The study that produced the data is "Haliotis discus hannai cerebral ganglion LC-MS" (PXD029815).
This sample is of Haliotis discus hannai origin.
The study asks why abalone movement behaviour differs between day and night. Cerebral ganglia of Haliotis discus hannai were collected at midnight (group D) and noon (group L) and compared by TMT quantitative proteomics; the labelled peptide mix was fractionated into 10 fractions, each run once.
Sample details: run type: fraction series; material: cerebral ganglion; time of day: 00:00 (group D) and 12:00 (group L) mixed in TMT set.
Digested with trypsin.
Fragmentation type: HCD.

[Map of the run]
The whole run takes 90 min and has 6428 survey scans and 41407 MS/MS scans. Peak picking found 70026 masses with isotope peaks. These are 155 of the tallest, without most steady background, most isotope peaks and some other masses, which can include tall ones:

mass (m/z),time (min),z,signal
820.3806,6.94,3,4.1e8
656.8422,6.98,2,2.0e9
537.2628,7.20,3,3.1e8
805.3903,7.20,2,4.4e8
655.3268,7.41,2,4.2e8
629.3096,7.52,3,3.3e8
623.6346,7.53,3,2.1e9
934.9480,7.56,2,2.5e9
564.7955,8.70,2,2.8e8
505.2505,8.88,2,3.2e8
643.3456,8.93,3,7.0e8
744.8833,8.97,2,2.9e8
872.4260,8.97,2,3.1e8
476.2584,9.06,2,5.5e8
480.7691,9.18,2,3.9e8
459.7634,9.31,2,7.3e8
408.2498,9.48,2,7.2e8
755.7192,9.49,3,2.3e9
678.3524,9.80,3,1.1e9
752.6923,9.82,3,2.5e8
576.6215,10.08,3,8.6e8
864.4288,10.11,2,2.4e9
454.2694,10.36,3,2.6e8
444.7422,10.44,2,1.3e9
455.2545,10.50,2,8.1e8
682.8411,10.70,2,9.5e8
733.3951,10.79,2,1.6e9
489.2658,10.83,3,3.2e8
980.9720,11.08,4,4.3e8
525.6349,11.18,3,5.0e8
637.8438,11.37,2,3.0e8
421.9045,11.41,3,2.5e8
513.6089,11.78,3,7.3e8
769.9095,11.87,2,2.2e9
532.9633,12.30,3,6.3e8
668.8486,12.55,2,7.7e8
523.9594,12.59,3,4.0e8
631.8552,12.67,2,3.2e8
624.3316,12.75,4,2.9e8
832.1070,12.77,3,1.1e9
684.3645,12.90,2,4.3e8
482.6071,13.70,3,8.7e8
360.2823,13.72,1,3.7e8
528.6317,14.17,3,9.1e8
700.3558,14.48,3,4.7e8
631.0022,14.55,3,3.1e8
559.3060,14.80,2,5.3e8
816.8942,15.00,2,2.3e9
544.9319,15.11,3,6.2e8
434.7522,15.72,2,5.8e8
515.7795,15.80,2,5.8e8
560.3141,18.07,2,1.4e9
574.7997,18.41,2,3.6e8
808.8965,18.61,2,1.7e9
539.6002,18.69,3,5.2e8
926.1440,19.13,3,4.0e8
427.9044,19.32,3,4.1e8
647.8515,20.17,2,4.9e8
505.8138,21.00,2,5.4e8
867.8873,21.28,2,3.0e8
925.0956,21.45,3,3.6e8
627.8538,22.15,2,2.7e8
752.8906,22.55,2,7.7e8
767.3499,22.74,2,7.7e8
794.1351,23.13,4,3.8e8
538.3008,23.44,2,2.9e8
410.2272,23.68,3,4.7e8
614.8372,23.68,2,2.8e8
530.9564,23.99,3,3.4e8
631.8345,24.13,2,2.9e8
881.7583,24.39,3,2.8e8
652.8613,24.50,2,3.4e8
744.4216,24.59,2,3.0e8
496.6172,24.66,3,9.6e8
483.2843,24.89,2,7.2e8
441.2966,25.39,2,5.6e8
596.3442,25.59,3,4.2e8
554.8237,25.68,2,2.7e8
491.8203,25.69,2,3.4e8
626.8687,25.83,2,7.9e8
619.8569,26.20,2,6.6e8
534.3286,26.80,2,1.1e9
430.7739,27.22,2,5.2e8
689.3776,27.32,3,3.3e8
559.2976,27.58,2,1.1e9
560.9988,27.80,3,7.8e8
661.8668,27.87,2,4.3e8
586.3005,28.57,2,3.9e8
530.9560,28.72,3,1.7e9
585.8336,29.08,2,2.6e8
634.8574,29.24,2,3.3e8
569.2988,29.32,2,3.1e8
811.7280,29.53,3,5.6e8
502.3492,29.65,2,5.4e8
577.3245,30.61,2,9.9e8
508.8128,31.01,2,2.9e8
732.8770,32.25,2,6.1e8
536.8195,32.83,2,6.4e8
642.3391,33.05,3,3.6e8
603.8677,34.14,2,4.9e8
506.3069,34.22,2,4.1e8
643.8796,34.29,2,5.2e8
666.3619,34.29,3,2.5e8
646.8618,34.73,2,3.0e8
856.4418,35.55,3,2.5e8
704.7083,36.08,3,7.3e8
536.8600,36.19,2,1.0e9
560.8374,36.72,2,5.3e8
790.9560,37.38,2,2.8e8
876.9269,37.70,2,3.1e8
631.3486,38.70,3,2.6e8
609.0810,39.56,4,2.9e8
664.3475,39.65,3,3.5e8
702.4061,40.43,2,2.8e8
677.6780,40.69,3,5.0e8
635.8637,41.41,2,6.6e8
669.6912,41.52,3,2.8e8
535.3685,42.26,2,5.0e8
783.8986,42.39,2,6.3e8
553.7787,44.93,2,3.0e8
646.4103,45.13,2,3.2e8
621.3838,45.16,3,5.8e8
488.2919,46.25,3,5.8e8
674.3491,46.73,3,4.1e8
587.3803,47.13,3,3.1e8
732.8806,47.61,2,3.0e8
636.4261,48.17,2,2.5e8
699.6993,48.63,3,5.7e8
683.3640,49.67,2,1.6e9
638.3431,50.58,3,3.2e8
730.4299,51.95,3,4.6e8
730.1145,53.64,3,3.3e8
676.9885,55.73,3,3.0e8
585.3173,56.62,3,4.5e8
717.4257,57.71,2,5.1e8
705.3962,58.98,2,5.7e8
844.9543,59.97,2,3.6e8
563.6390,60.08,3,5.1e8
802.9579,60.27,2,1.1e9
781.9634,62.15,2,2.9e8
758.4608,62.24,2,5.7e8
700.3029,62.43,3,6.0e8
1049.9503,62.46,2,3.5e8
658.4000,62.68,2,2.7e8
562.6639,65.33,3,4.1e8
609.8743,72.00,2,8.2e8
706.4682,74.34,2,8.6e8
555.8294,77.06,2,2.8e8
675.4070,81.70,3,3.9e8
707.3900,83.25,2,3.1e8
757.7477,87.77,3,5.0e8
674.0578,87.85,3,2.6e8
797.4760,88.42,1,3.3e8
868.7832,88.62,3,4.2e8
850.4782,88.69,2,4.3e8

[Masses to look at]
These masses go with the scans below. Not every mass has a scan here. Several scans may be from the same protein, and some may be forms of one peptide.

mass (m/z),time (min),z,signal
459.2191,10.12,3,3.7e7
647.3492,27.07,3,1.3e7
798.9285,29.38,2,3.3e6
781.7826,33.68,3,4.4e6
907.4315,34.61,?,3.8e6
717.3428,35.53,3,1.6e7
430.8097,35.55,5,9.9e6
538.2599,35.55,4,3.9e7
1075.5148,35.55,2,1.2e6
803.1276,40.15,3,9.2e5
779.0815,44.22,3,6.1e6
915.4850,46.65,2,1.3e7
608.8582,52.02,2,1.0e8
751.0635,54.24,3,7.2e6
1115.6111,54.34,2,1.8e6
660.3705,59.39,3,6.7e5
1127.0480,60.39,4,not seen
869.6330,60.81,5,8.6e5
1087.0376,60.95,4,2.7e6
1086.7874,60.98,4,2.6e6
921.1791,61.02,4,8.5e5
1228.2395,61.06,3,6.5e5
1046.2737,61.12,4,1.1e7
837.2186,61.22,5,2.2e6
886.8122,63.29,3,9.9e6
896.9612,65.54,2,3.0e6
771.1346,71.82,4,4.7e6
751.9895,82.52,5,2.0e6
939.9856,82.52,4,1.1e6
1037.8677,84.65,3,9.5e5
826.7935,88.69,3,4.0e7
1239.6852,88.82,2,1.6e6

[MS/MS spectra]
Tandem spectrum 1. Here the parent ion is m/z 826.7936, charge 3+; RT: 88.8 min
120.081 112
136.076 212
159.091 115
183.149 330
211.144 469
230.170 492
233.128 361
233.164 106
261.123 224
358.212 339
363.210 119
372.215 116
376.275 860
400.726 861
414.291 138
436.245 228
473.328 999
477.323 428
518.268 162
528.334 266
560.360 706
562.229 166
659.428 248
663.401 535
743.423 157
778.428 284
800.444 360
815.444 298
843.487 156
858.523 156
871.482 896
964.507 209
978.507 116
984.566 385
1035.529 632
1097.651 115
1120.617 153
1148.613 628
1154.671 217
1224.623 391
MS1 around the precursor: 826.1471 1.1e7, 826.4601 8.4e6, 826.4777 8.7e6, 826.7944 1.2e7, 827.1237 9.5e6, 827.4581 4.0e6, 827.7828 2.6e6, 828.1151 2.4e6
Fragment matches:
136.076 → imm. Y
159.091 → imm. W
230.170 → intact tag
233.128 → internal-PY-CO
261.123 → internal-PY
376.275 → y1
414.291 → b2
477.323 → y2
528.334 → b3
562.229 → internal-PYWD
663.401 → y3
743.423 → b5
778.428 → y4
800.444 → b6
843.487 → a7
871.482 → b7
964.507 → y5
984.566 → b8
1097.651 → b9
1154.671 → b10
1224.623 → y7
Proposed peptides:
1. (+229.16)-ALNSQGALLGVPYWDWTK(+229.16) with an M+1 precursor (confidence 99%)

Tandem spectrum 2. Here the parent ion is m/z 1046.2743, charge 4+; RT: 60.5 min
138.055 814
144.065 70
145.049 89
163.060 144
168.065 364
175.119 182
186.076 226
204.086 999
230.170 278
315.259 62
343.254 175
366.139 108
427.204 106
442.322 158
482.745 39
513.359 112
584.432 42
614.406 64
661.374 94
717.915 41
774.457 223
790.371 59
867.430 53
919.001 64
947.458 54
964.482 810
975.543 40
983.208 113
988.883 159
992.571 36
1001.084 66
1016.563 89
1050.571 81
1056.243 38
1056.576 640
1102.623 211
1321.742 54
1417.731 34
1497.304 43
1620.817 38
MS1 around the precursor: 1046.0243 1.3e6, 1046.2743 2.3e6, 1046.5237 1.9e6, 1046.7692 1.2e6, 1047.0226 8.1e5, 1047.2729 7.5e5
Fragment matches:
138.055 → HexNAc fragment oxonium
144.065 → HexNAc fragment oxonium
168.065 → HexNAc-2H2O oxonium
175.119 → y1
186.076 → HexNAc-H2O oxonium
204.086 → HexNAc oxonium
230.170 → intact tag
315.259 → a1
343.254 → b1
366.139 → HexHexNAc oxonium
427.204 → y3
442.322 → b2
482.745 → y8 2+
513.359 → b3
584.432 → internal-LLK(+229.16)
614.406 → b4
661.374 → y9 2+
717.915 → y10 2+
774.457 → y11 2+
867.430 → y7
919.001 → y14 2+
947.458 → y8-NH3
964.482 → y8
975.543 → y15 2+
988.883 → Y0 3+
992.571 → b15-NH3 2+
1001.084 → b15 2+
1056.576 → Y1 3+
1321.742 → y9
1417.731 → b12
Proposed peptides:
1. (+229.16)-LVATN(+1216.42)GTELSSDLLK(+229.16)PPTIEHDR with an M+1 precursor (confidence 90%)

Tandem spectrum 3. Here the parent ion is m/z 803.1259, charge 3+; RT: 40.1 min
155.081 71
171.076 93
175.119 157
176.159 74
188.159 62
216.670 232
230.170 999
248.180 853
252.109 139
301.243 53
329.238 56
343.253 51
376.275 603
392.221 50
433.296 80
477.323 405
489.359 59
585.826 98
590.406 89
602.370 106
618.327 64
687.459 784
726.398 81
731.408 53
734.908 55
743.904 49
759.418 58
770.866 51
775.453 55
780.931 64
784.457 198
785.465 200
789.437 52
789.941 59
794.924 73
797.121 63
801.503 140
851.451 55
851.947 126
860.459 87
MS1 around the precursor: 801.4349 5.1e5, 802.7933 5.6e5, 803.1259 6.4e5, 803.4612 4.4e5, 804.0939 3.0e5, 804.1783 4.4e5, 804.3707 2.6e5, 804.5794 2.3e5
Fragment matches:
230.170 → intact tag
376.275 → y1
477.323 → y2
585.826 → b8 2+
590.406 → y3
687.459 → y4
726.398 → b11-NH3 2+
734.908 → b11 2+
794.924 → b12-NH3 2+
797.121 → parent-NH3 3+
801.503 → y5
851.451 → b13-H2O 2+
851.947 → b13-NH3 2+
860.459 → b13 2+
Proposed peptides:
1. (+229.16)-QPLRPFSDAINHNPITK(+229.16) with an M+1 precursor (confidence 90%)

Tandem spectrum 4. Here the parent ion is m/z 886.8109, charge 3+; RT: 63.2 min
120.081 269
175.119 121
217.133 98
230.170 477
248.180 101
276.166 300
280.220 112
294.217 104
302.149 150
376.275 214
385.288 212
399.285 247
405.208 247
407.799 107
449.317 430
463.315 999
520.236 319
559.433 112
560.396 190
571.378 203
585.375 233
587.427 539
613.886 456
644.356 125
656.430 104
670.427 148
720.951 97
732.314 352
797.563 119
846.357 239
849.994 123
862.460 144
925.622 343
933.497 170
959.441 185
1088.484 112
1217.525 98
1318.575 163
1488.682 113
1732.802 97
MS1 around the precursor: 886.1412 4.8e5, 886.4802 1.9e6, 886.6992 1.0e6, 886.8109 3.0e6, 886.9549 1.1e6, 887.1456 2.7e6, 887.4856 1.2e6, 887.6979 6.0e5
Fragment matches:
120.081 → imm. F
175.119 → y1
230.170 → intact tag
276.166 → y2
294.217 → b1 2+
302.149 → internal-PFG
399.285 → b3 2+
405.208 → y3
463.315 → b4 2+
520.236 → y4
559.433 → a1
585.375 → b6 2+
587.427 → b1
613.886 → b7 2+
670.427 → b8 2+
720.951 → b9 2+
732.314 → y6
797.563 → b3
846.357 → y7
849.994 → b11 2+
925.622 → b4
959.441 → y8
1088.484 → y9
1217.525 → y10
1318.575 → y11
1488.682 → y13
1732.802 → y15
Proposed peptides:
1. (+229.16)-K(+229.16)PLQPFGLTEEINPDDETR with an M+1 precursor (confidence 99%)

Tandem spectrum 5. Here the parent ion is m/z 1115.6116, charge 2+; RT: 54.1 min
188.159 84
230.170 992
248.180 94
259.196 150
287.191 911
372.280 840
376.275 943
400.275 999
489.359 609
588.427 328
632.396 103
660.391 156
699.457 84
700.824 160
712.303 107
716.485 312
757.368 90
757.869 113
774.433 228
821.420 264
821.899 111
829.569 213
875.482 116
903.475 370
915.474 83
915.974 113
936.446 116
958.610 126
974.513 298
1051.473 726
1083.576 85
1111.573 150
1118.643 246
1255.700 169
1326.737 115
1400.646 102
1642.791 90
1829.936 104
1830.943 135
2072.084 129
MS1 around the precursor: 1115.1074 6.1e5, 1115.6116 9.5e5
Fragment matches:
230.170 → intact tag
259.196 → a1
287.191 → b1
372.280 → a2
376.275 → y1
400.275 → b2
489.359 → y2
588.427 → y3
632.396 → a4
660.391 → b4
699.457 → y4-NH3
700.824 → b10 2+
712.303 → internal-PYNEAH
716.485 → y4
757.368 → b11 2+
757.869 → b11 2+ isotope
774.433 → b5
829.569 → y5
875.482 → a6
903.475 → b6
915.474 → y13 2+
915.974 → y13 2+ isotope
958.610 → y6
974.513 → b7
1083.576 → a8
1111.573 → b8
1118.643 → y7
1255.700 → y8
1326.737 → y9
1400.646 → b10
1829.936 → y13
1830.943 → y13 isotope
Proposed peptides:
1. (+229.16)-GLPYNEAHC(+57.02)EIQVLK(+229.16) with an M+1 precursor (confidence 99%)

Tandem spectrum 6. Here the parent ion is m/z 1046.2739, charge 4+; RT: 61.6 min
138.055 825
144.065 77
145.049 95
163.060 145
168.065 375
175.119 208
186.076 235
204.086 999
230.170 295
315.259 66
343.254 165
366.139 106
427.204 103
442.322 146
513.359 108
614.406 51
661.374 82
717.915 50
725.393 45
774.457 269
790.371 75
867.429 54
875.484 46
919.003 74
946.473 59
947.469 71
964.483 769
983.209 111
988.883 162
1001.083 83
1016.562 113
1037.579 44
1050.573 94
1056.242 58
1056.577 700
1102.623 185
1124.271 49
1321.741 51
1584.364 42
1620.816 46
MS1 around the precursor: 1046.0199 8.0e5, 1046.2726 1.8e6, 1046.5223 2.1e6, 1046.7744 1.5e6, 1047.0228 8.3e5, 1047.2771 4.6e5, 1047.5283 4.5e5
Fragment matches:
138.055 → HexNAc fragment oxonium
144.065 → HexNAc fragment oxonium
168.065 → HexNAc-2H2O oxonium
175.119 → y1
186.076 → HexNAc-H2O oxonium
204.086 → HexNAc oxonium
230.170 → intact tag
315.259 → a1
343.254 → b1
366.139 → HexHexNAc oxonium
427.204 → y3
442.322 → b2
513.359 → b3
614.406 → b4
661.374 → y9 2+
717.915 → y10 2+
774.457 → y11 2+
867.429 → y7
875.484 → y13 2+
919.003 → y14 2+
946.473 → y8-H2O
947.469 → y8-H2O isotope
964.483 → y8
988.883 → Y0 3+
1001.083 → b15 2+
1056.577 → Y1 3+
1124.271 → Y2 3+
1321.741 → y9
1584.364 → Y1 2+
Proposed peptides:
1. (+229.16)-LVATN(+1216.42)GTELSSDLLK(+229.16)PPTIEHDR with an M+1 precursor (confidence 90%)

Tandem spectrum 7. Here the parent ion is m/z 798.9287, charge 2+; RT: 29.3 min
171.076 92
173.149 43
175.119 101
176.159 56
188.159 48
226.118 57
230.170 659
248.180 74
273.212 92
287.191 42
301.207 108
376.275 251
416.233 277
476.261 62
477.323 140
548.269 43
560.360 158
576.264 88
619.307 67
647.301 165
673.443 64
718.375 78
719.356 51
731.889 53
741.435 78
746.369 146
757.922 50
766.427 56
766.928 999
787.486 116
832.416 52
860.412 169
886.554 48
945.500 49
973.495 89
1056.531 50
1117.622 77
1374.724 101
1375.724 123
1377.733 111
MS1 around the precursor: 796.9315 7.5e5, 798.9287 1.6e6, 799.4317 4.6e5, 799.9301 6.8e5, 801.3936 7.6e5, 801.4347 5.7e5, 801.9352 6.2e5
Fragment matches:
230.170 → intact tag
273.212 → a1
301.207 → b1
376.275 → y1
416.233 → b2
477.323 → y2
548.269 → a3
560.360 → y3-CH4SO
576.264 → b3
619.307 → a4
647.301 → b4
673.443 → y4-CH4SO
718.375 → a5
746.369 → b5
766.928 → parent-CH4SO 2+
787.486 → y5-CH4SO
832.416 → a6
860.412 → b6
886.554 → y6-CH4SO
945.500 → a7
973.495 → b7
1056.531 → b8-CH4SO
1117.622 → y8-CH4SO
Proposed peptides:
1. (+229.16)-ADC(+57.02)AVNLM(+15.99)TK(+229.16) (confidence 99%)

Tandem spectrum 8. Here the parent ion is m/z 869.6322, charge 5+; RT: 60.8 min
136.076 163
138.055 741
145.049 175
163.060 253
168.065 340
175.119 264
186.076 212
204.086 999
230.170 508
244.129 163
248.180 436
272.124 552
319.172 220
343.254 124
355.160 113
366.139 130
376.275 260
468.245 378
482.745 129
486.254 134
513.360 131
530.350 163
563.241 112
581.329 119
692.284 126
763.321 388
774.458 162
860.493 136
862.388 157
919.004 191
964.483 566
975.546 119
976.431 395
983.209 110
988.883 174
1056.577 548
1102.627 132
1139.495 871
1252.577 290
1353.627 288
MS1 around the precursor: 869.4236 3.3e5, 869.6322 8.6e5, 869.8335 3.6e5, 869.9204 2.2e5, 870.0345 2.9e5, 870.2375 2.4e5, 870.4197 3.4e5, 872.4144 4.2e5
Fragment matches:
138.055 → HexNAc fragment oxonium
168.065 → HexNAc-2H2O oxonium
175.119 → y1
186.076 → HexNAc-H2O oxonium
204.086 → HexNAc oxonium
230.170 → intact tag
343.254 → b1
366.139 → HexHexNAc oxonium
482.745 → y8 2+
513.360 → b3
774.458 → y11 2+
919.004 → y14 2+
964.483 → y8
975.546 → y15 2+
988.883 → Y0 3+
1056.577 → Y1 3+
Proposed peptides:
1. (+229.16)-LVATN(+1378.48)GTELSSDLLK(+229.16)PPTIEHDR with an M+1 precursor (confidence 90%)

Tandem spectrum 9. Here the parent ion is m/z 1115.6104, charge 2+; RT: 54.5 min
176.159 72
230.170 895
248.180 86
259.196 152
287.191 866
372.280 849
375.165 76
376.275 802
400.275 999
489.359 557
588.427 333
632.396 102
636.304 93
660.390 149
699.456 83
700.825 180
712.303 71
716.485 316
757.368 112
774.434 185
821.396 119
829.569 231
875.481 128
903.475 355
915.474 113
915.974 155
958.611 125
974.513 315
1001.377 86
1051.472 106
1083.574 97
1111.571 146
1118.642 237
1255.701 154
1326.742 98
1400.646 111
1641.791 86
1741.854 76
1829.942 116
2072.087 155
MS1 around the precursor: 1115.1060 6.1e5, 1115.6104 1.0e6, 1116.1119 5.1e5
Fragment matches:
230.170 → intact tag
259.196 → a1
287.191 → b1
372.280 → a2
375.165 → internal-PYN
376.275 → y1
400.275 → b2
489.359 → y2
588.427 → y3
632.396 → a4
636.304 → b9 2+
660.390 → b4
699.456 → y4-NH3
700.825 → b10 2+
712.303 → internal-PYNEAH
716.485 → y4
757.368 → b11 2+
774.434 → b5
821.396 → b12 2+
829.569 → y5
875.481 → a6
903.475 → b6
915.474 → y13 2+
915.974 → y13 2+ isotope
958.611 → y6
974.513 → b7
1083.574 → a8
1111.571 → b8
1118.642 → y7
1255.701 → y8
1326.742 → y9
1400.646 → b10
1641.791 → b12
1829.942 → y13
Proposed peptides:
1. (+229.16)-GLPYNEAHC(+57.02)EIQVLK(+229.16) with an M+1 precursor (confidence 99%)

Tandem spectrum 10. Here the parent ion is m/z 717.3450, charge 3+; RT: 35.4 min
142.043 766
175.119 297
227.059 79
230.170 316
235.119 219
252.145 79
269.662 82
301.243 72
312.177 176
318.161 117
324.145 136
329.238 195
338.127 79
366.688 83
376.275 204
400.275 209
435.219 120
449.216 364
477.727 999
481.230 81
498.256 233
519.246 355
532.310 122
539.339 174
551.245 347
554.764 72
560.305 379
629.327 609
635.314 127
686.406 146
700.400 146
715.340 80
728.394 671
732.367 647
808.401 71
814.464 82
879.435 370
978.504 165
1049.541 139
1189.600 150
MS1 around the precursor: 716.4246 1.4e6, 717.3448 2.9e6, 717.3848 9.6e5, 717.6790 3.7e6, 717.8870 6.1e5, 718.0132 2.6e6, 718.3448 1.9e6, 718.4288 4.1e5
Fragment matches:
175.119 → y1
230.170 → intact tag
312.177 → y2
318.161 → y4 2+
366.688 → y5 2+
481.230 → y3-NH3
498.256 → y3
635.314 → y4
715.340 → y5-NH3
732.367 → y5
879.435 → y6
Proposed peptides:
1. (+229.16)-PC(+57.02)C(+57.02)VHGM(+15.99)AIFPHWHR (confidence 80%)
2. (+229.16)-PC(+57.02)C(+57.02)VH(+15.99)GMAIFPHWHR (confidence 5%)

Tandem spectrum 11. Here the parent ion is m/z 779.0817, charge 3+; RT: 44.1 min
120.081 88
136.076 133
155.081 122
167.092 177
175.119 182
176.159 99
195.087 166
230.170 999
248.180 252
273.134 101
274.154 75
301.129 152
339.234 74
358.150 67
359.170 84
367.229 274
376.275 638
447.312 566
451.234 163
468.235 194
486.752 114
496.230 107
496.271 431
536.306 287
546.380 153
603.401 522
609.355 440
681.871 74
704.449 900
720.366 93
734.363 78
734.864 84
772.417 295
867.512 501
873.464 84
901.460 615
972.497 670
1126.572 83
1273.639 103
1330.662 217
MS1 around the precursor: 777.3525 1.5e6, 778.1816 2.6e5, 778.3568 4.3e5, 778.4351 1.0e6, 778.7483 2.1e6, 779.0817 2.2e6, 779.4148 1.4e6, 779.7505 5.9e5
Fragment matches:
120.081 → imm. F
136.076 → imm. Y
155.081 → internal-PG
167.092 → internal-GH-CO
195.087 → internal-GH
230.170 → intact tag
273.134 → internal-HY-CO
301.129 → internal-HY
339.234 → a1
358.150 → internal-GHY
359.170 → internal-PGFG
367.229 → b1
376.275 → y1
447.312 → y2
451.234 → b5 2+
486.752 → b6 2+
496.230 → internal-PGFGH
496.271 → b2
546.380 → y3
603.401 → y4
609.355 → b3
681.871 → y11 2+
704.449 → y5
734.363 → b11 2+
734.864 → b11 2+ isotope
772.417 → b4
867.512 → y6
873.464 → a5
901.460 → b5
972.497 → b6
1126.572 → b8
1273.639 → b9
1330.662 → b10
Proposed peptides:
1. (+229.16)-HELYEAPGFGHYTGVAK(+229.16) with an M+1 precursor (confidence 99%)

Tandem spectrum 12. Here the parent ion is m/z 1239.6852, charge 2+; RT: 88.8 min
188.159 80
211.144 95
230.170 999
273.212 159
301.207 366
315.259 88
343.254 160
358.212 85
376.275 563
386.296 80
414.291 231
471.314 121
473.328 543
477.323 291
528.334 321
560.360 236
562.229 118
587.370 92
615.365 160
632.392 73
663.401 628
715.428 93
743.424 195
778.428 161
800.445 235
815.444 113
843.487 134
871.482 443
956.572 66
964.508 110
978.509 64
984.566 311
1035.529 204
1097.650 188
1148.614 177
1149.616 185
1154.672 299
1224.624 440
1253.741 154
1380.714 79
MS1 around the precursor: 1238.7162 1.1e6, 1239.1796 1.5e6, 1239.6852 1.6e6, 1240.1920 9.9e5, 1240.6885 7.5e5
Fragment matches:
230.170 → intact tag
273.212 → a1
301.207 → b1
376.275 → y1
386.296 → a2
414.291 → b2
477.323 → y2
528.334 → b3
562.229 → internal-PYWD
587.370 → a4
615.365 → b4
663.401 → y3
715.428 → a5
743.424 → b5
778.428 → y4
800.445 → b6
843.487 → a7
871.482 → b7
956.572 → a8
964.508 → y5
984.566 → b8
1097.650 → b9
1154.672 → b10
1224.624 → y7
1253.741 → b11
1380.714 → y9
Proposed peptides:
1. (+229.16)-ALNSQGALLGVPYWDWTK(+229.16) with an M+1 precursor (confidence 99%)

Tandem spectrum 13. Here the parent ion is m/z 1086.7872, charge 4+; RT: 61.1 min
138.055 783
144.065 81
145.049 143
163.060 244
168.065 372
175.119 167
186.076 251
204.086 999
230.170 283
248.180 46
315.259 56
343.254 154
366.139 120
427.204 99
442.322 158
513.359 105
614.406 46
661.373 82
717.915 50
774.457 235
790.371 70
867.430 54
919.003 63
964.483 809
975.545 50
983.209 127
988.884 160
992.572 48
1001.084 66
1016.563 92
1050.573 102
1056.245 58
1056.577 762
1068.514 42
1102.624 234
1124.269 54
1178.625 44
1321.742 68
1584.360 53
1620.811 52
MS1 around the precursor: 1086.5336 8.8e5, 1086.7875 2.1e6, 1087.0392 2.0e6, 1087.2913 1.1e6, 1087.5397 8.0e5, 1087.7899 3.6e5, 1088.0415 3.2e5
Fragment matches:
138.055 → HexNAc fragment oxonium
144.065 → HexNAc fragment oxonium
168.065 → HexNAc-2H2O oxonium
175.119 → y1
186.076 → HexNAc-H2O oxonium
204.086 → HexNAc oxonium
230.170 → intact tag
315.259 → a1
343.254 → b1
366.139 → HexHexNAc oxonium
427.204 → y3
442.322 → b2
513.359 → b3
614.406 → b4
661.373 → y9 2+
717.915 → y10 2+
774.457 → y11 2+
867.430 → y7
919.003 → y14 2+
964.483 → y8
975.545 → y15 2+
988.884 → Y0 3+
992.572 → b15-NH3 2+
1001.084 → b15 2+
1056.577 → Y1 3+
1124.269 → Y2 3+
1321.742 → y9
1584.360 → Y1 2+
Proposed peptides:
1. (+229.16)-LVATN(+1378.48)GTELSSDLLK(+229.16)PPTIEHDR with an M+1 precursor (confidence 90%)

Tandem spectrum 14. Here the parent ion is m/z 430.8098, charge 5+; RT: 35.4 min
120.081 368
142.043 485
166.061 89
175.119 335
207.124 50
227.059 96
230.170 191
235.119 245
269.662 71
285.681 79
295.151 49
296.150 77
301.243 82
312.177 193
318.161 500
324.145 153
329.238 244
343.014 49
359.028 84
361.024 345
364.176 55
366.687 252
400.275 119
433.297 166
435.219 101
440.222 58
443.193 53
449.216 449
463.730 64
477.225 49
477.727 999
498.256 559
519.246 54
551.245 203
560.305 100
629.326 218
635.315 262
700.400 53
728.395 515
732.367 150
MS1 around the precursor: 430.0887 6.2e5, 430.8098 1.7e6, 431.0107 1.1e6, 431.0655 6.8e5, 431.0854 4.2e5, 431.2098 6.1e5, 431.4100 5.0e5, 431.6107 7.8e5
Fragment matches:
120.081 → imm. F
175.119 → y1
230.170 → intact tag
295.151 → y2-NH3
312.177 → y2
318.161 → y4 2+
366.687 → y5 2+
440.222 → y6 2+
498.256 → y3
635.315 → y4
732.367 → y5
Proposed peptides:
1. (+229.16)-PC(+57.02)C(+57.02)VHGM(+15.99)AIFPHWHR (confidence 85%)

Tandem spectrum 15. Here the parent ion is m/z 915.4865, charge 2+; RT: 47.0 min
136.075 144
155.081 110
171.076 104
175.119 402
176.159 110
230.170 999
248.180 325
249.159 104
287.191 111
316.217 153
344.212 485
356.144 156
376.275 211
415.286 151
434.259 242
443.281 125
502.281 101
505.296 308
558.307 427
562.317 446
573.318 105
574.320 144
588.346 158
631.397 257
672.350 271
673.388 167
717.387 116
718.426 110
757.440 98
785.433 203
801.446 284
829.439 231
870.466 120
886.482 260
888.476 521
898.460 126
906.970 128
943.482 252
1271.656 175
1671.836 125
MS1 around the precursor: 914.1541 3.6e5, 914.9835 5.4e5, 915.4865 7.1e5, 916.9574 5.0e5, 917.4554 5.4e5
Fragment matches:
175.119 → y1
230.170 → intact tag
316.217 → a1
344.212 → b1
356.144 → internal-PEE
415.286 → a2
443.281 → b2
558.307 → b3
588.346 → y5
672.350 → b4
717.387 → y6
757.440 → a5
785.433 → b5
886.482 → b6
943.482 → y8
1271.656 → y11
Proposed peptides:
1. (+229.16)-NVDNLTPEEVNSLR with an M+1 precursor (confidence 99%)

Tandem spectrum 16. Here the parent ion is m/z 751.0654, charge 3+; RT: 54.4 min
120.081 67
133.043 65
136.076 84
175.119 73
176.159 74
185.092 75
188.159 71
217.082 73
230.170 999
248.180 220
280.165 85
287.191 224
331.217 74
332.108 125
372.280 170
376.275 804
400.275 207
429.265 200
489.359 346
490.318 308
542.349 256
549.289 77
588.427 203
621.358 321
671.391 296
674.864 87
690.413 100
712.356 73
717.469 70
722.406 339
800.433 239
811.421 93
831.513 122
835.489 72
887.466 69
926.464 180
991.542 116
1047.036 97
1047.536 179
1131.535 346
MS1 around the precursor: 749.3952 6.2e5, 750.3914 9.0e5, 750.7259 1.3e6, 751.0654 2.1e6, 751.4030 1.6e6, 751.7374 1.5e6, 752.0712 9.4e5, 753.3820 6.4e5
Fragment matches:
133.043 → imm. C(cam)
136.076 → imm. Y
230.170 → intact tag
287.191 → b1
372.280 → a2
376.275 → y1
400.275 → b2
489.359 → y2
588.427 → y3
674.864 → y9 2+
926.464 → y13 2+
Proposed peptides:
1. (+229.16)-GLPYNEAHC(+57.02)EIQVLK(+229.16) with a sodium ion in place of a proton (+21.982 Da); the site is not settled (confidence 40%)

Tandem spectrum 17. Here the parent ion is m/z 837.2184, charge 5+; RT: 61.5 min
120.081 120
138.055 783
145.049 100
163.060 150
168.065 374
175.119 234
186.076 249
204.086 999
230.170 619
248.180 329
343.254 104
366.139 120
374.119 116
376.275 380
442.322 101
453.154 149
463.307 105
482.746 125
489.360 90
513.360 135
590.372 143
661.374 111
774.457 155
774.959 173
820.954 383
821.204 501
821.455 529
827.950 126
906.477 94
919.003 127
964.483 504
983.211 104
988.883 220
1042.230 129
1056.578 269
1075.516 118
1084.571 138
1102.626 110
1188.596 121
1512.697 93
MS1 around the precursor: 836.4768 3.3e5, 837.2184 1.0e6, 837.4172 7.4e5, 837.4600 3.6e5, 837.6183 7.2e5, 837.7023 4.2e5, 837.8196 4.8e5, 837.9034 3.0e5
Fragment matches:
138.055 → HexNAc fragment oxonium
168.065 → HexNAc-2H2O oxonium
175.119 → y1
186.076 → HexNAc-H2O oxonium
204.086 → HexNAc oxonium
230.170 → intact tag
343.254 → b1
366.139 → HexHexNAc oxonium
442.322 → b2
482.746 → y8 2+
513.360 → b3
661.374 → y9 2+
774.457 → y11 2+
774.959 → y11 2+ isotope
919.003 → y14 2+
964.483 → y8
988.883 → Y0 3+
1056.578 → Y1 3+
Proposed peptides:
1. (+229.16)-LVATN(+1216.42)GTELSSDLLK(+229.16)PPTIEHDR with an M+1 precursor (confidence 90%)

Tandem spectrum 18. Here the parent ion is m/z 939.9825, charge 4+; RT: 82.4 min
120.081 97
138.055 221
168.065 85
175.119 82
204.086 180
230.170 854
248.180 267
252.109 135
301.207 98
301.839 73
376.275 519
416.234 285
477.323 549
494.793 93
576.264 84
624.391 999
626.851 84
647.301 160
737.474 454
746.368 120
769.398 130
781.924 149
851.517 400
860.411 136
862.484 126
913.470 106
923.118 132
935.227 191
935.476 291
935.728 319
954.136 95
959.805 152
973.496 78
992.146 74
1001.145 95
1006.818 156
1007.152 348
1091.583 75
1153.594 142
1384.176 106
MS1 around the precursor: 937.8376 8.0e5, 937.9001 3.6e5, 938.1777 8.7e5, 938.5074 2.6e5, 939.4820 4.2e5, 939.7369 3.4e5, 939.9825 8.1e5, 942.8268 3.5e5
Fragment matches:
120.081 → imm. F
230.170 → intact tag
252.109 → internal-NH
301.207 → b1
376.275 → y1
416.234 → b2
477.323 → y2
494.793 → y6 2+
576.264 → b3
624.391 → y3
647.301 → b4
737.474 → y4
746.368 → b5
769.398 → b16 3+
781.924 → b10 2+
851.517 → y5
860.411 → b6
923.118 → b20 3+
935.227 → parent-NH3 4+
935.476 → parent-NH3 4+ isotope
935.728 → parent-NH3 4+ 2nd isotope
973.496 → b7
1006.818 → b22 3+
1007.152 → b22 3+ isotope
1153.594 → b16 2+
1384.176 → b20 2+
Proposed peptides:
1. (+229.16)-ADC(+57.02)AVNLMTK(+229.16)PMRPFDSEMNHNIFTK(+229.16) with an M+2 precursor (confidence 85%)
2. (+229.16)-ADC(+57.02)AVNLMTK(+229.16)PMRPFDSEMN(+0.98)HNIFTK(+229.16) with an M+1 precursor (confidence 15%)

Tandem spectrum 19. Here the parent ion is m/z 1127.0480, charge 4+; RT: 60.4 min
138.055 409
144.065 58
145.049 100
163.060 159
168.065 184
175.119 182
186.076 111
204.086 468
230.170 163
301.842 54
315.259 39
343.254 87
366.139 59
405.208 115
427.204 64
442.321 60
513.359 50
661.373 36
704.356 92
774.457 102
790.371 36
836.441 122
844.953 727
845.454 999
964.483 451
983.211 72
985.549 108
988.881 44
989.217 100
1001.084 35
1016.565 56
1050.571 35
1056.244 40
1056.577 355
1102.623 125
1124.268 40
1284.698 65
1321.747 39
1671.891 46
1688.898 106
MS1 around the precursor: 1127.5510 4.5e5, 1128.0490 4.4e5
Fragment matches:
138.055 → HexNAc fragment oxonium
144.065 → HexNAc fragment oxonium
168.065 → HexNAc-2H2O oxonium
175.119 → y1
186.076 → HexNAc-H2O oxonium
204.086 → HexNAc oxonium
230.170 → intact tag
315.259 → a1
343.254 → b1
366.139 → HexHexNAc oxonium
427.204 → y3
442.321 → b2
513.359 → b3
661.373 → y9 2+
774.457 → y11 2+
964.483 → y8
988.881 → Y0 3+
989.217 → Y0 3+ isotope
1001.084 → b15 2+
1056.577 → Y1 3+
1124.268 → Y2 3+
1284.698 → b11-H2O
1321.747 → y9
Proposed peptides:
1. (+229.16)-LVATN(+1540.53)GTELSSDLLK(+229.16)PPTIEHDR (confidence 90%)

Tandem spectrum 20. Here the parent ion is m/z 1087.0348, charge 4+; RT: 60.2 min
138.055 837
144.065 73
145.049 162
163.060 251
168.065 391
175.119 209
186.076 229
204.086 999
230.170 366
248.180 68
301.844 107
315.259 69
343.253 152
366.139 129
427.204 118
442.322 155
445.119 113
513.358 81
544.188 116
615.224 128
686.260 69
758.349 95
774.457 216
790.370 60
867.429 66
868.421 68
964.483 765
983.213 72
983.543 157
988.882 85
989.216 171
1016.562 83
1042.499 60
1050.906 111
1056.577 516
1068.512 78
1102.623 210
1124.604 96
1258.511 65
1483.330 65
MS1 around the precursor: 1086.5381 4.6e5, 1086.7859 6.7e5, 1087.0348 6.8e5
Fragment matches:
138.055 → HexNAc fragment oxonium
144.065 → HexNAc fragment oxonium
168.065 → HexNAc-2H2O oxonium
175.119 → y1
186.076 → HexNAc-H2O oxonium
204.086 → HexNAc oxonium
230.170 → intact tag
315.259 → a1
343.253 → b1
366.139 → HexHexNAc oxonium
427.204 → y3
442.322 → b2
513.358 → b3
774.457 → y11 2+
867.429 → y7
964.483 → y8
988.882 → Y0 3+
989.216 → Y0 3+ isotope
1056.577 → Y1 3+
Proposed peptides:
1. (+229.16)-LVATN(+1378.48)GTELSSDLLK(+229.16)PPTIEHDR with an M+2 precursor (confidence 90%)

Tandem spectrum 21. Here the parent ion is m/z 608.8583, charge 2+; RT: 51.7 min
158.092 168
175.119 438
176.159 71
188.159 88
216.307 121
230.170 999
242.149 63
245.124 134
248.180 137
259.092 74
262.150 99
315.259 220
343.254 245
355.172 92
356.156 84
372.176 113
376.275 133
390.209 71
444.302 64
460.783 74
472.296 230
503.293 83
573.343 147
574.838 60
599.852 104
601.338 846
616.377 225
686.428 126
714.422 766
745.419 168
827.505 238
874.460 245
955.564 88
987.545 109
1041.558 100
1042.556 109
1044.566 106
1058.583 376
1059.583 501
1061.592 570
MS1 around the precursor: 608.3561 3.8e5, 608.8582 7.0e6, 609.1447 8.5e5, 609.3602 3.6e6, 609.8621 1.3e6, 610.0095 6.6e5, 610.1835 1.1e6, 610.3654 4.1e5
Fragment matches:
158.092 → y1-NH3
175.119 → y1
230.170 → intact tag
242.149 → internal-IQ
245.124 → y2-NH3
259.092 → internal-EE
262.150 → y2
315.259 → a1
343.254 → b1
372.176 → internal-EEI
390.209 → y3
444.302 → a2
472.296 → b2
503.293 → y4
573.343 → a3
599.852 → parent-H2O 2+
601.338 → b3
616.377 → y5
686.428 → a4
714.422 → b4
745.419 → y6
827.505 → b5
874.460 → y7
955.564 → b6
Proposed peptides:
1. (+229.16)-LEEIIQSR (confidence 99%)

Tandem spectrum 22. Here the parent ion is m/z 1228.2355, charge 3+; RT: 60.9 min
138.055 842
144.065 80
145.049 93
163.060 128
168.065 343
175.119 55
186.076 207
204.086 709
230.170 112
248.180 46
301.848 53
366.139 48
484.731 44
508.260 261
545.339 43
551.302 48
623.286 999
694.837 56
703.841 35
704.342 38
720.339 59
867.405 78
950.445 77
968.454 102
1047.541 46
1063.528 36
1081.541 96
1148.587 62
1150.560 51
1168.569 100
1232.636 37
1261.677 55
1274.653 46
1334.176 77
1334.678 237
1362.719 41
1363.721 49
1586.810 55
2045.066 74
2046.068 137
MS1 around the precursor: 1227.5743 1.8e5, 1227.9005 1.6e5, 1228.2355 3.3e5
Fragment matches:
138.055 → HexNAc fragment oxonium
144.065 → HexNAc fragment oxonium
168.065 → HexNAc-2H2O oxonium
175.119 → y1
186.076 → HexNAc-H2O oxonium
204.086 → HexNAc oxonium
230.170 → intact tag
366.139 → HexHexNAc oxonium
508.260 → b2
545.339 → y5
623.286 → b3
694.837 → b10-H2O 2+
703.841 → b10 2+
704.342 → b10 2+ isotope
720.339 → b4
867.405 → b5
950.445 → b6-H2O
968.454 → b6
1063.528 → b7-H2O
1081.541 → b7
1150.560 → b8-H2O
1168.569 → b8
1232.636 → Y0 2+
1334.176 → Y1 2+
1334.678 → Y1 2+ isotope
Proposed peptides:
1. (+229.16)-YDDPFTISHTLTANN(+1216.42)GTVLR with an M+2 precursor (confidence 90%)

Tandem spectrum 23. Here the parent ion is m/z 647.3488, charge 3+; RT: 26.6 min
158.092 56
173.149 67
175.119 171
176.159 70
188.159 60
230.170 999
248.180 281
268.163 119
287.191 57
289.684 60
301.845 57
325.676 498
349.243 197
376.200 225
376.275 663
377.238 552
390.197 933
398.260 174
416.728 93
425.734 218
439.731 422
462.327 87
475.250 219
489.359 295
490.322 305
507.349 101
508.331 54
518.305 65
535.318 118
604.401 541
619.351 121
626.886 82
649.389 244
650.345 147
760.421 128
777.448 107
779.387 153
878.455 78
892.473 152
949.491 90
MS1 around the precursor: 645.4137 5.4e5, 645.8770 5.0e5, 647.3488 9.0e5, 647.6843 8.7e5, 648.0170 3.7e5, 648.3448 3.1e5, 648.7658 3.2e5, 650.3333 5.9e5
Fragment matches:
230.170 → intact tag
268.163 → b3 2+
325.676 → b4 2+
376.275 → y1
390.197 → b5 2+
398.260 → b2
439.731 → b6 2+
475.250 → b7 2+
489.359 → y2
535.318 → b3
649.389 → y3
650.345 → b4
760.421 → y4-NH3
777.448 → y4
779.387 → b5
878.455 → b6
892.473 → y5
949.491 → b7
Proposed peptides:
1. (+229.16)-PAHDEVAVDQC(+57.02)IK(+229.16) (confidence 99%)

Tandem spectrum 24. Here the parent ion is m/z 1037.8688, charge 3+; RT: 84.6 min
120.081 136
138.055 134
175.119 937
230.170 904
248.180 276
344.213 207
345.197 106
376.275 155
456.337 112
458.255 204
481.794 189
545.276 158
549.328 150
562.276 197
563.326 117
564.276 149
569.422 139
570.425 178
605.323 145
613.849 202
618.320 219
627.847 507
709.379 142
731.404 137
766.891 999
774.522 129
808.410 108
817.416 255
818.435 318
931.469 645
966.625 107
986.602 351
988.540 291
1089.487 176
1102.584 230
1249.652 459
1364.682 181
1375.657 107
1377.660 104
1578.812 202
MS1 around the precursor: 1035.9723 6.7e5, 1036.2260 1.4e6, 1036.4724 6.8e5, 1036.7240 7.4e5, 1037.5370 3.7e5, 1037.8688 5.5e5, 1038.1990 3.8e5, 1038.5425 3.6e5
Fragment matches:
120.081 → imm. F
175.119 → y1
230.170 → intact tag
344.213 → b1
458.255 → b2
481.794 → b4 2+
563.326 → b5 2+
605.323 → b3
618.320 → y5
627.847 → b6 2+
709.379 → b7 2+
731.404 → y6
766.891 → b8 2+
808.410 → b9-H2O 2+
817.416 → b9 2+
818.435 → y7
931.469 → b11 2+
988.540 → y9
1102.584 → y10
1249.652 → y11
1364.682 → y12
1578.812 → y14
Proposed peptides:
1. (+229.16)-NNFK(+229.16)YEYDTLDFNGLSISQLDR with an M+1 precursor (confidence 99%)

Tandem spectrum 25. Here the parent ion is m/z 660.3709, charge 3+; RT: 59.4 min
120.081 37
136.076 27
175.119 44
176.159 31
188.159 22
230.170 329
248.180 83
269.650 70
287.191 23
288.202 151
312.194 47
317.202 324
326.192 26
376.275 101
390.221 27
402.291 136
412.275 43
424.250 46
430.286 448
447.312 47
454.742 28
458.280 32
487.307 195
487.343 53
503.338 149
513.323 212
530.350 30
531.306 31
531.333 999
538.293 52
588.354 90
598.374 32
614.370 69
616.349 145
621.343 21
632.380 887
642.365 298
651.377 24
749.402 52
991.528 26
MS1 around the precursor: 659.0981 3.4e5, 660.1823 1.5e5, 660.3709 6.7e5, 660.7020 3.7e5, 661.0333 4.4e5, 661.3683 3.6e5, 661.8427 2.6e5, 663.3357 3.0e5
Fragment matches:
175.119 → y1
230.170 → intact tag
269.650 → b3 2+
287.191 → b1
288.202 → y2
326.192 → b4 2+
390.221 → b5 2+
424.250 → b2
454.742 → b6 2+
538.293 → b3
651.377 → b4
Proposed peptides:
1. (+229.16)-GHNIQELNTIINNLR with an M+1 precursor (confidence 45%)
2. (+229.16)-GHNIQELNTIINN(+0.98)LR (confidence 20%)

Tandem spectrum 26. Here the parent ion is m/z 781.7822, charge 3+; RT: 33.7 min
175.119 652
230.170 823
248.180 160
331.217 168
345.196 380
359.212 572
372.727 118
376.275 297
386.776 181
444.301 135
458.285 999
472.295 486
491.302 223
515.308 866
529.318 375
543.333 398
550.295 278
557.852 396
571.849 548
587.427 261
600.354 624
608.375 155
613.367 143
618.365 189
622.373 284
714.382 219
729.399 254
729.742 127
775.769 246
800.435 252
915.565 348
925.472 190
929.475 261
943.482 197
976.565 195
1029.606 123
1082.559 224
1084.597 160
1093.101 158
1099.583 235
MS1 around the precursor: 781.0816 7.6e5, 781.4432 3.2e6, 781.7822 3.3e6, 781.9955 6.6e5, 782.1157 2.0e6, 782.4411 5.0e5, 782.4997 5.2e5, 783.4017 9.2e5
Fragment matches:
175.119 → y1
230.170 → intact tag
331.217 → y2
372.727 → y6 2+
444.301 → y3
458.285 → b4 2+
515.308 → b5 2+
550.295 → y9 2+
571.849 → b6 2+
587.427 → b1
613.367 → b7-H2O 2+
622.373 → b7 2+
714.382 → y12 2+
775.769 → parent-NH3 3+
915.565 → b4
1029.606 → b5
1082.559 → y9-NH3
1084.597 → b15 2+
1099.583 → y9
Proposed peptides:
1. (+229.16)-K(+229.16)NVDNLTPEEVNSLRR with an M+1 precursor (confidence 99%)

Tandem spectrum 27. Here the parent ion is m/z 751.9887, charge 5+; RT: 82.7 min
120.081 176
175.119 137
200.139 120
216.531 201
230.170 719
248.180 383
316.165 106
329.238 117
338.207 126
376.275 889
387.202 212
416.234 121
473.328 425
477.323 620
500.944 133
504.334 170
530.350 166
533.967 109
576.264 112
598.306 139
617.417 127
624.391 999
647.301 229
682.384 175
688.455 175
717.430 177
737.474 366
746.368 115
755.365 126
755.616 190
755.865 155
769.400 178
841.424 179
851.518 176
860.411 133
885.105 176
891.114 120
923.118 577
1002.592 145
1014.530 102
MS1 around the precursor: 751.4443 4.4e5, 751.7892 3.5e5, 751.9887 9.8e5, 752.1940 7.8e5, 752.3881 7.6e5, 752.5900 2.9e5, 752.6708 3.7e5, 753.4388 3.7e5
Fragment matches:
120.081 → imm. F
230.170 → intact tag
376.275 → y1
416.234 → b2
477.323 → y2
576.264 → b3
624.391 → y3
647.301 → b4
737.474 → y4
746.368 → b5
769.400 → b16 3+
841.424 → b18 3+
851.518 → y5
860.411 → b6
885.105 → b19 3+
923.118 → b20 3+
Proposed peptides:
1. (+229.16)-ADC(+57.02)AVNLMTK(+229.16)PMRPFDSEMNHNIFTK(+229.16) with an M+1 precursor (confidence 95%)

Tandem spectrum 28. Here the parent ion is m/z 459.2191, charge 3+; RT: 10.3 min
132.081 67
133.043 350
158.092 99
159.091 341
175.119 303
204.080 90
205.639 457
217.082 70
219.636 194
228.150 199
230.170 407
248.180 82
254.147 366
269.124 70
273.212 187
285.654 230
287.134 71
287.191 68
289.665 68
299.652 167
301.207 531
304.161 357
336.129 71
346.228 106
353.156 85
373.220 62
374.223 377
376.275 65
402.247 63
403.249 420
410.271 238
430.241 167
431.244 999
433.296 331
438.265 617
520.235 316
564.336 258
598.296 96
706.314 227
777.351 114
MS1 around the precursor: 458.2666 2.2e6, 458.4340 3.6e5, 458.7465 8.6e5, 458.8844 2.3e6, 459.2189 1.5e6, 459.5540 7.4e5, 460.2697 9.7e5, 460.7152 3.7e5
Fragment matches:
133.043 → imm. C(cam)
158.092 → y1-NH3
159.091 → imm. W
175.119 → y1
217.082 → internal-SE
219.636 → b2 2+
230.170 → intact tag
273.212 → a1
287.134 → y2-NH3
299.652 → b3 2+
301.207 → b1
304.161 → y2
410.271 → a2
438.265 → b2
520.235 → y4
598.296 → b3
706.314 → y5
777.351 → y6
Proposed peptides:
1. (+229.16)-AHC(+57.02)AWSEER with an M+1 precursor (confidence 99%)

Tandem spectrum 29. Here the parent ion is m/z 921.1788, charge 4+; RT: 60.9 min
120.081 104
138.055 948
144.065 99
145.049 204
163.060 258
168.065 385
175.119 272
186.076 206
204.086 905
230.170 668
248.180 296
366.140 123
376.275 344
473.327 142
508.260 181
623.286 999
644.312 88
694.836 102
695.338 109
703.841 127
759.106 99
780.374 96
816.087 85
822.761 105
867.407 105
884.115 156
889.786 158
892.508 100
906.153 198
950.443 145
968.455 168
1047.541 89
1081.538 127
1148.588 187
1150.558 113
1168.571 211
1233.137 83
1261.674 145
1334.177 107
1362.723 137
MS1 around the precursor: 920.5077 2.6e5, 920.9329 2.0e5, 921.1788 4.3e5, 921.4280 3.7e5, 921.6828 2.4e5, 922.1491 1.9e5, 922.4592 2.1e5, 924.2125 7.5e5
Fragment matches: no ion series assigned
Proposed peptides: unidentified

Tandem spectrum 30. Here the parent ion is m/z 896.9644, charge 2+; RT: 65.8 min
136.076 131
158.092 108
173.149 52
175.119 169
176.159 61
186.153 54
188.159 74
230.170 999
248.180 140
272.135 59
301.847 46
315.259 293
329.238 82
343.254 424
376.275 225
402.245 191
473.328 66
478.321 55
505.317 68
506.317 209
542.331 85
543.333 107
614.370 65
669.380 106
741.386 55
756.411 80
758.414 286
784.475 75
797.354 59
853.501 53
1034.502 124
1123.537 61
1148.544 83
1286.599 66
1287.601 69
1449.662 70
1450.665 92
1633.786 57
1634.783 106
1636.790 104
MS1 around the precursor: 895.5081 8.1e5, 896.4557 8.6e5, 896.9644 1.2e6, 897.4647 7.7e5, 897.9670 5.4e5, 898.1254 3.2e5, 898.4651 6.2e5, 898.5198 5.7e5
Fragment matches:
136.076 → imm. Y
158.092 → y1-NH3
175.119 → y1
230.170 → intact tag
272.135 → y3-NH3
315.259 → a1
343.254 → b1
402.245 → y4
478.321 → a2
506.317 → b2
669.380 → b3
741.386 → y7-NH3
756.411 → b4
758.414 → y7
1034.502 → b6
1123.537 → y10
1148.544 → b7
1286.599 → y11
1287.601 → y11 isotope
1449.662 → y12
1450.665 → y12 isotope
Proposed peptides:
1. (+229.16)-LYYSYDNLELGGR with an M+1 precursor (confidence 99%)

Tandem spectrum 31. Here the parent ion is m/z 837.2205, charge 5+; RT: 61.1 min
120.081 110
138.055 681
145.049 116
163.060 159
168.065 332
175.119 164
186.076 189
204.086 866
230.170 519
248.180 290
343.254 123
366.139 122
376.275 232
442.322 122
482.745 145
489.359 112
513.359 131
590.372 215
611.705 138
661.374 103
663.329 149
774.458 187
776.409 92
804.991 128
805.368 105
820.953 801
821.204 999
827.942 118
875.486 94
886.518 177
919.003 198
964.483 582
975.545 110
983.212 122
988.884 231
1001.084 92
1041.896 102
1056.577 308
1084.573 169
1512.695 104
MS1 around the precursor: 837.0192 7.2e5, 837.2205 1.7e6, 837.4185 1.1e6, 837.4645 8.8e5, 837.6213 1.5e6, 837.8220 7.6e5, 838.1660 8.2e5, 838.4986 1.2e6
Fragment matches:
138.055 → HexNAc fragment oxonium
168.065 → HexNAc-2H2O oxonium
175.119 → y1
186.076 → HexNAc-H2O oxonium
204.086 → HexNAc oxonium
230.170 → intact tag
343.254 → b1
366.139 → HexHexNAc oxonium
442.322 → b2
482.745 → y8 2+
513.359 → b3
661.374 → y9 2+
774.458 → y11 2+
875.486 → y13 2+
886.518 → b7
919.003 → y14 2+
964.483 → y8
975.545 → y15 2+
988.884 → Y0 3+
1001.084 → b15 2+
1056.577 → Y1 3+
Proposed peptides:
1. (+229.16)-LVATN(+1216.42)GTELSSDLLK(+229.16)PPTIEHDR with an M+1 precursor (confidence 90%)

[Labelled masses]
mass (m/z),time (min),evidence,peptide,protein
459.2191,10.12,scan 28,(+229.16)-AHC(+57.02)AWSEER with an M+1 precursor,Hemocyanin type 2 (A0A7R6MNQ8)
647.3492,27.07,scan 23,(+229.16)-PAHDEVAVDQC(+57.02)IK(+229.16),Hemocyanin type 2 (A0A7R6MNQ8)
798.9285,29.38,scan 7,(+229.16)-ADC(+57.02)AVNLM(+15.99)TK(+229.16),Hemocyanin type 2 (A0A7R6MNQ8)
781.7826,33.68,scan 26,(+229.16)-K(+229.16)NVDNLTPEEVNSLRR with an M+1 precursor,Hemocyanin type 2 (A0A7R6MNQ8)
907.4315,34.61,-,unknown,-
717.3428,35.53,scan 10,(+229.16)-PC(+57.02)C(+57.02)VHGM(+15.99)AIFPHWHR (site uncertain),Hemocyanin type 2 (A0A7R6MNQ8)
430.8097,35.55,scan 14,(+229.16)-PC(+57.02)C(+57.02)VHGM(+15.99)AIFPHWHR,Hemocyanin type 2 (A0A7R6MNQ8)
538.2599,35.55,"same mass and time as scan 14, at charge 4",(+229.16)-PC(+57.02)C(+57.02)VHGM(+15.99)AIFPHWHR,Hemocyanin type 2 (A0A7R6MNQ8)
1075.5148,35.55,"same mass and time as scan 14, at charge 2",(+229.16)-PC(+57.02)C(+57.02)VHGM(+15.99)AIFPHWHR,Hemocyanin type 2 (A0A7R6MNQ8)
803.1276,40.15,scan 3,(+229.16)-QPLRPFSDAINHNPITK(+229.16) with an M+1 precursor,Hemocyanin type 2 (A0A7R6MNQ8)
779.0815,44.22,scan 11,(+229.16)-HELYEAPGFGHYTGVAK(+229.16) with an M+1 precursor,Hemocyanin type 2 (A0A7R6MNQ8)
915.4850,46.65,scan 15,(+229.16)-NVDNLTPEEVNSLR with an M+1 precursor,Hemocyanin type 2 (A0A7R6MNQ8)
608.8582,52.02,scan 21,(+229.16)-LEEIIQSR,Hemocyanin type 2 (A0A7R6MNQ8)
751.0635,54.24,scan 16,"(+229.16)-GLPYNEAHC(+57.02)EIQVLK(+229.16), carrying a sodium ion in place of a proton (+21.982 Da) at an undetermined site (only a guess)","Hemocyanin type 2 (A0A7R6MNQ8), if the peptide is right"
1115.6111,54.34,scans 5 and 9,(+229.16)-GLPYNEAHC(+57.02)EIQVLK(+229.16) with an M+1 precursor,Hemocyanin type 2 (A0A7R6MNQ8)
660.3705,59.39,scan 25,(+229.16)-GHNIQELNTIINNLR with an M+1 precursor (only a guess),"Hemocyanin type 2 (A0A7R6MNQ8), if the peptide is right"
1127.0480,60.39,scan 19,(+229.16)-LVATN(+1540.53)GTELSSDLLK(+229.16)PPTIEHDR,Hemocyanin type 2 (A0A7R6MNQ8)
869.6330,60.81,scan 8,(+229.16)-LVATN(+1378.48)GTELSSDLLK(+229.16)PPTIEHDR with an M+1 precursor,Hemocyanin type 2 (A0A7R6MNQ8)
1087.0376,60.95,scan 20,(+229.16)-LVATN(+1378.48)GTELSSDLLK(+229.16)PPTIEHDR with an M+2 precursor,Hemocyanin type 2 (A0A7R6MNQ8)
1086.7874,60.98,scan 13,(+229.16)-LVATN(+1378.48)GTELSSDLLK(+229.16)PPTIEHDR with an M+1 precursor,Hemocyanin type 2 (A0A7R6MNQ8)
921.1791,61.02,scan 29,unknown,-
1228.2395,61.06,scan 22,(+229.16)-YDDPFTISHTLTANN(+1216.42)GTVLR with an M+2 precursor,Hemocyanin type 2 (A0A7R6MNQ8)
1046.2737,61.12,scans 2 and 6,(+229.16)-LVATN(+1216.42)GTELSSDLLK(+229.16)PPTIEHDR with an M+1 precursor,Hemocyanin type 2 (A0A7R6MNQ8)
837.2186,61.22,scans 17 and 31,(+229.16)-LVATN(+1216.42)GTELSSDLLK(+229.16)PPTIEHDR with an M+1 precursor,Hemocyanin type 2 (A0A7R6MNQ8)
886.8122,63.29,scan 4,(+229.16)-K(+229.16)PLQPFGLTEEINPDDETR with an M+1 precursor,Hemocyanin type 2 (A0A7R6MNQ8)
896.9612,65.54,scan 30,(+229.16)-LYYSYDNLELGGR with an M+1 precursor,Hemocyanin type 2 (A0A7R6MNQ8)
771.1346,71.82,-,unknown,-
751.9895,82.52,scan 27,(+229.16)-ADC(+57.02)AVNLMTK(+229.16)PMRPFDSEMNHNIFTK(+229.16) with an M+1 precursor,Hemocyanin type 2 (A0A7R6MNQ8)
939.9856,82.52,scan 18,(+229.16)-ADC(+57.02)AVNLMTK(+229.16)PMRPFDSEMNHNIFTK(+229.16) with an M+2 precursor,Hemocyanin type 2 (A0A7R6MNQ8)
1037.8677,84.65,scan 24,(+229.16)-NNFK(+229.16)YEYDTLDFNGLSISQLDR with an M+1 precursor,Hemocyanin type 2 (A0A7R6MNQ8)
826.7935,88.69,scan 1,(+229.16)-ALNSQGALLGVPYWDWTK(+229.16) with an M+1 precursor,Hemocyanin type 2 (A0A7R6MNQ8)
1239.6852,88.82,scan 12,(+229.16)-ALNSQGALLGVPYWDWTK(+229.16) with an M+1 precursor,Hemocyanin type 2 (A0A7R6MNQ8)

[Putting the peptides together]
- Scans 1, 2, 3, 4, 5, 6, 7, 8, 9, 10, 11, 12, 13, 14, 15, 17, 18, 19, 20, 21, 22, 23, 24, 26, 27, 28, 30 and 31: 17 peptides of Hemocyanin type 2 (A0A7R6MNQ8, Haliotis discus). These scans cover residues 304-316, 634-642, 817-832, 954-970, 1056-1074, 1087-1108, 1515-1522, 2017-2036, 2294-2319, 2333-2345, 2698-2729, 2847-2869, 2946-2960 and 2969-2986 of its 3426 residues. Scans 16 and 25 may belong here too.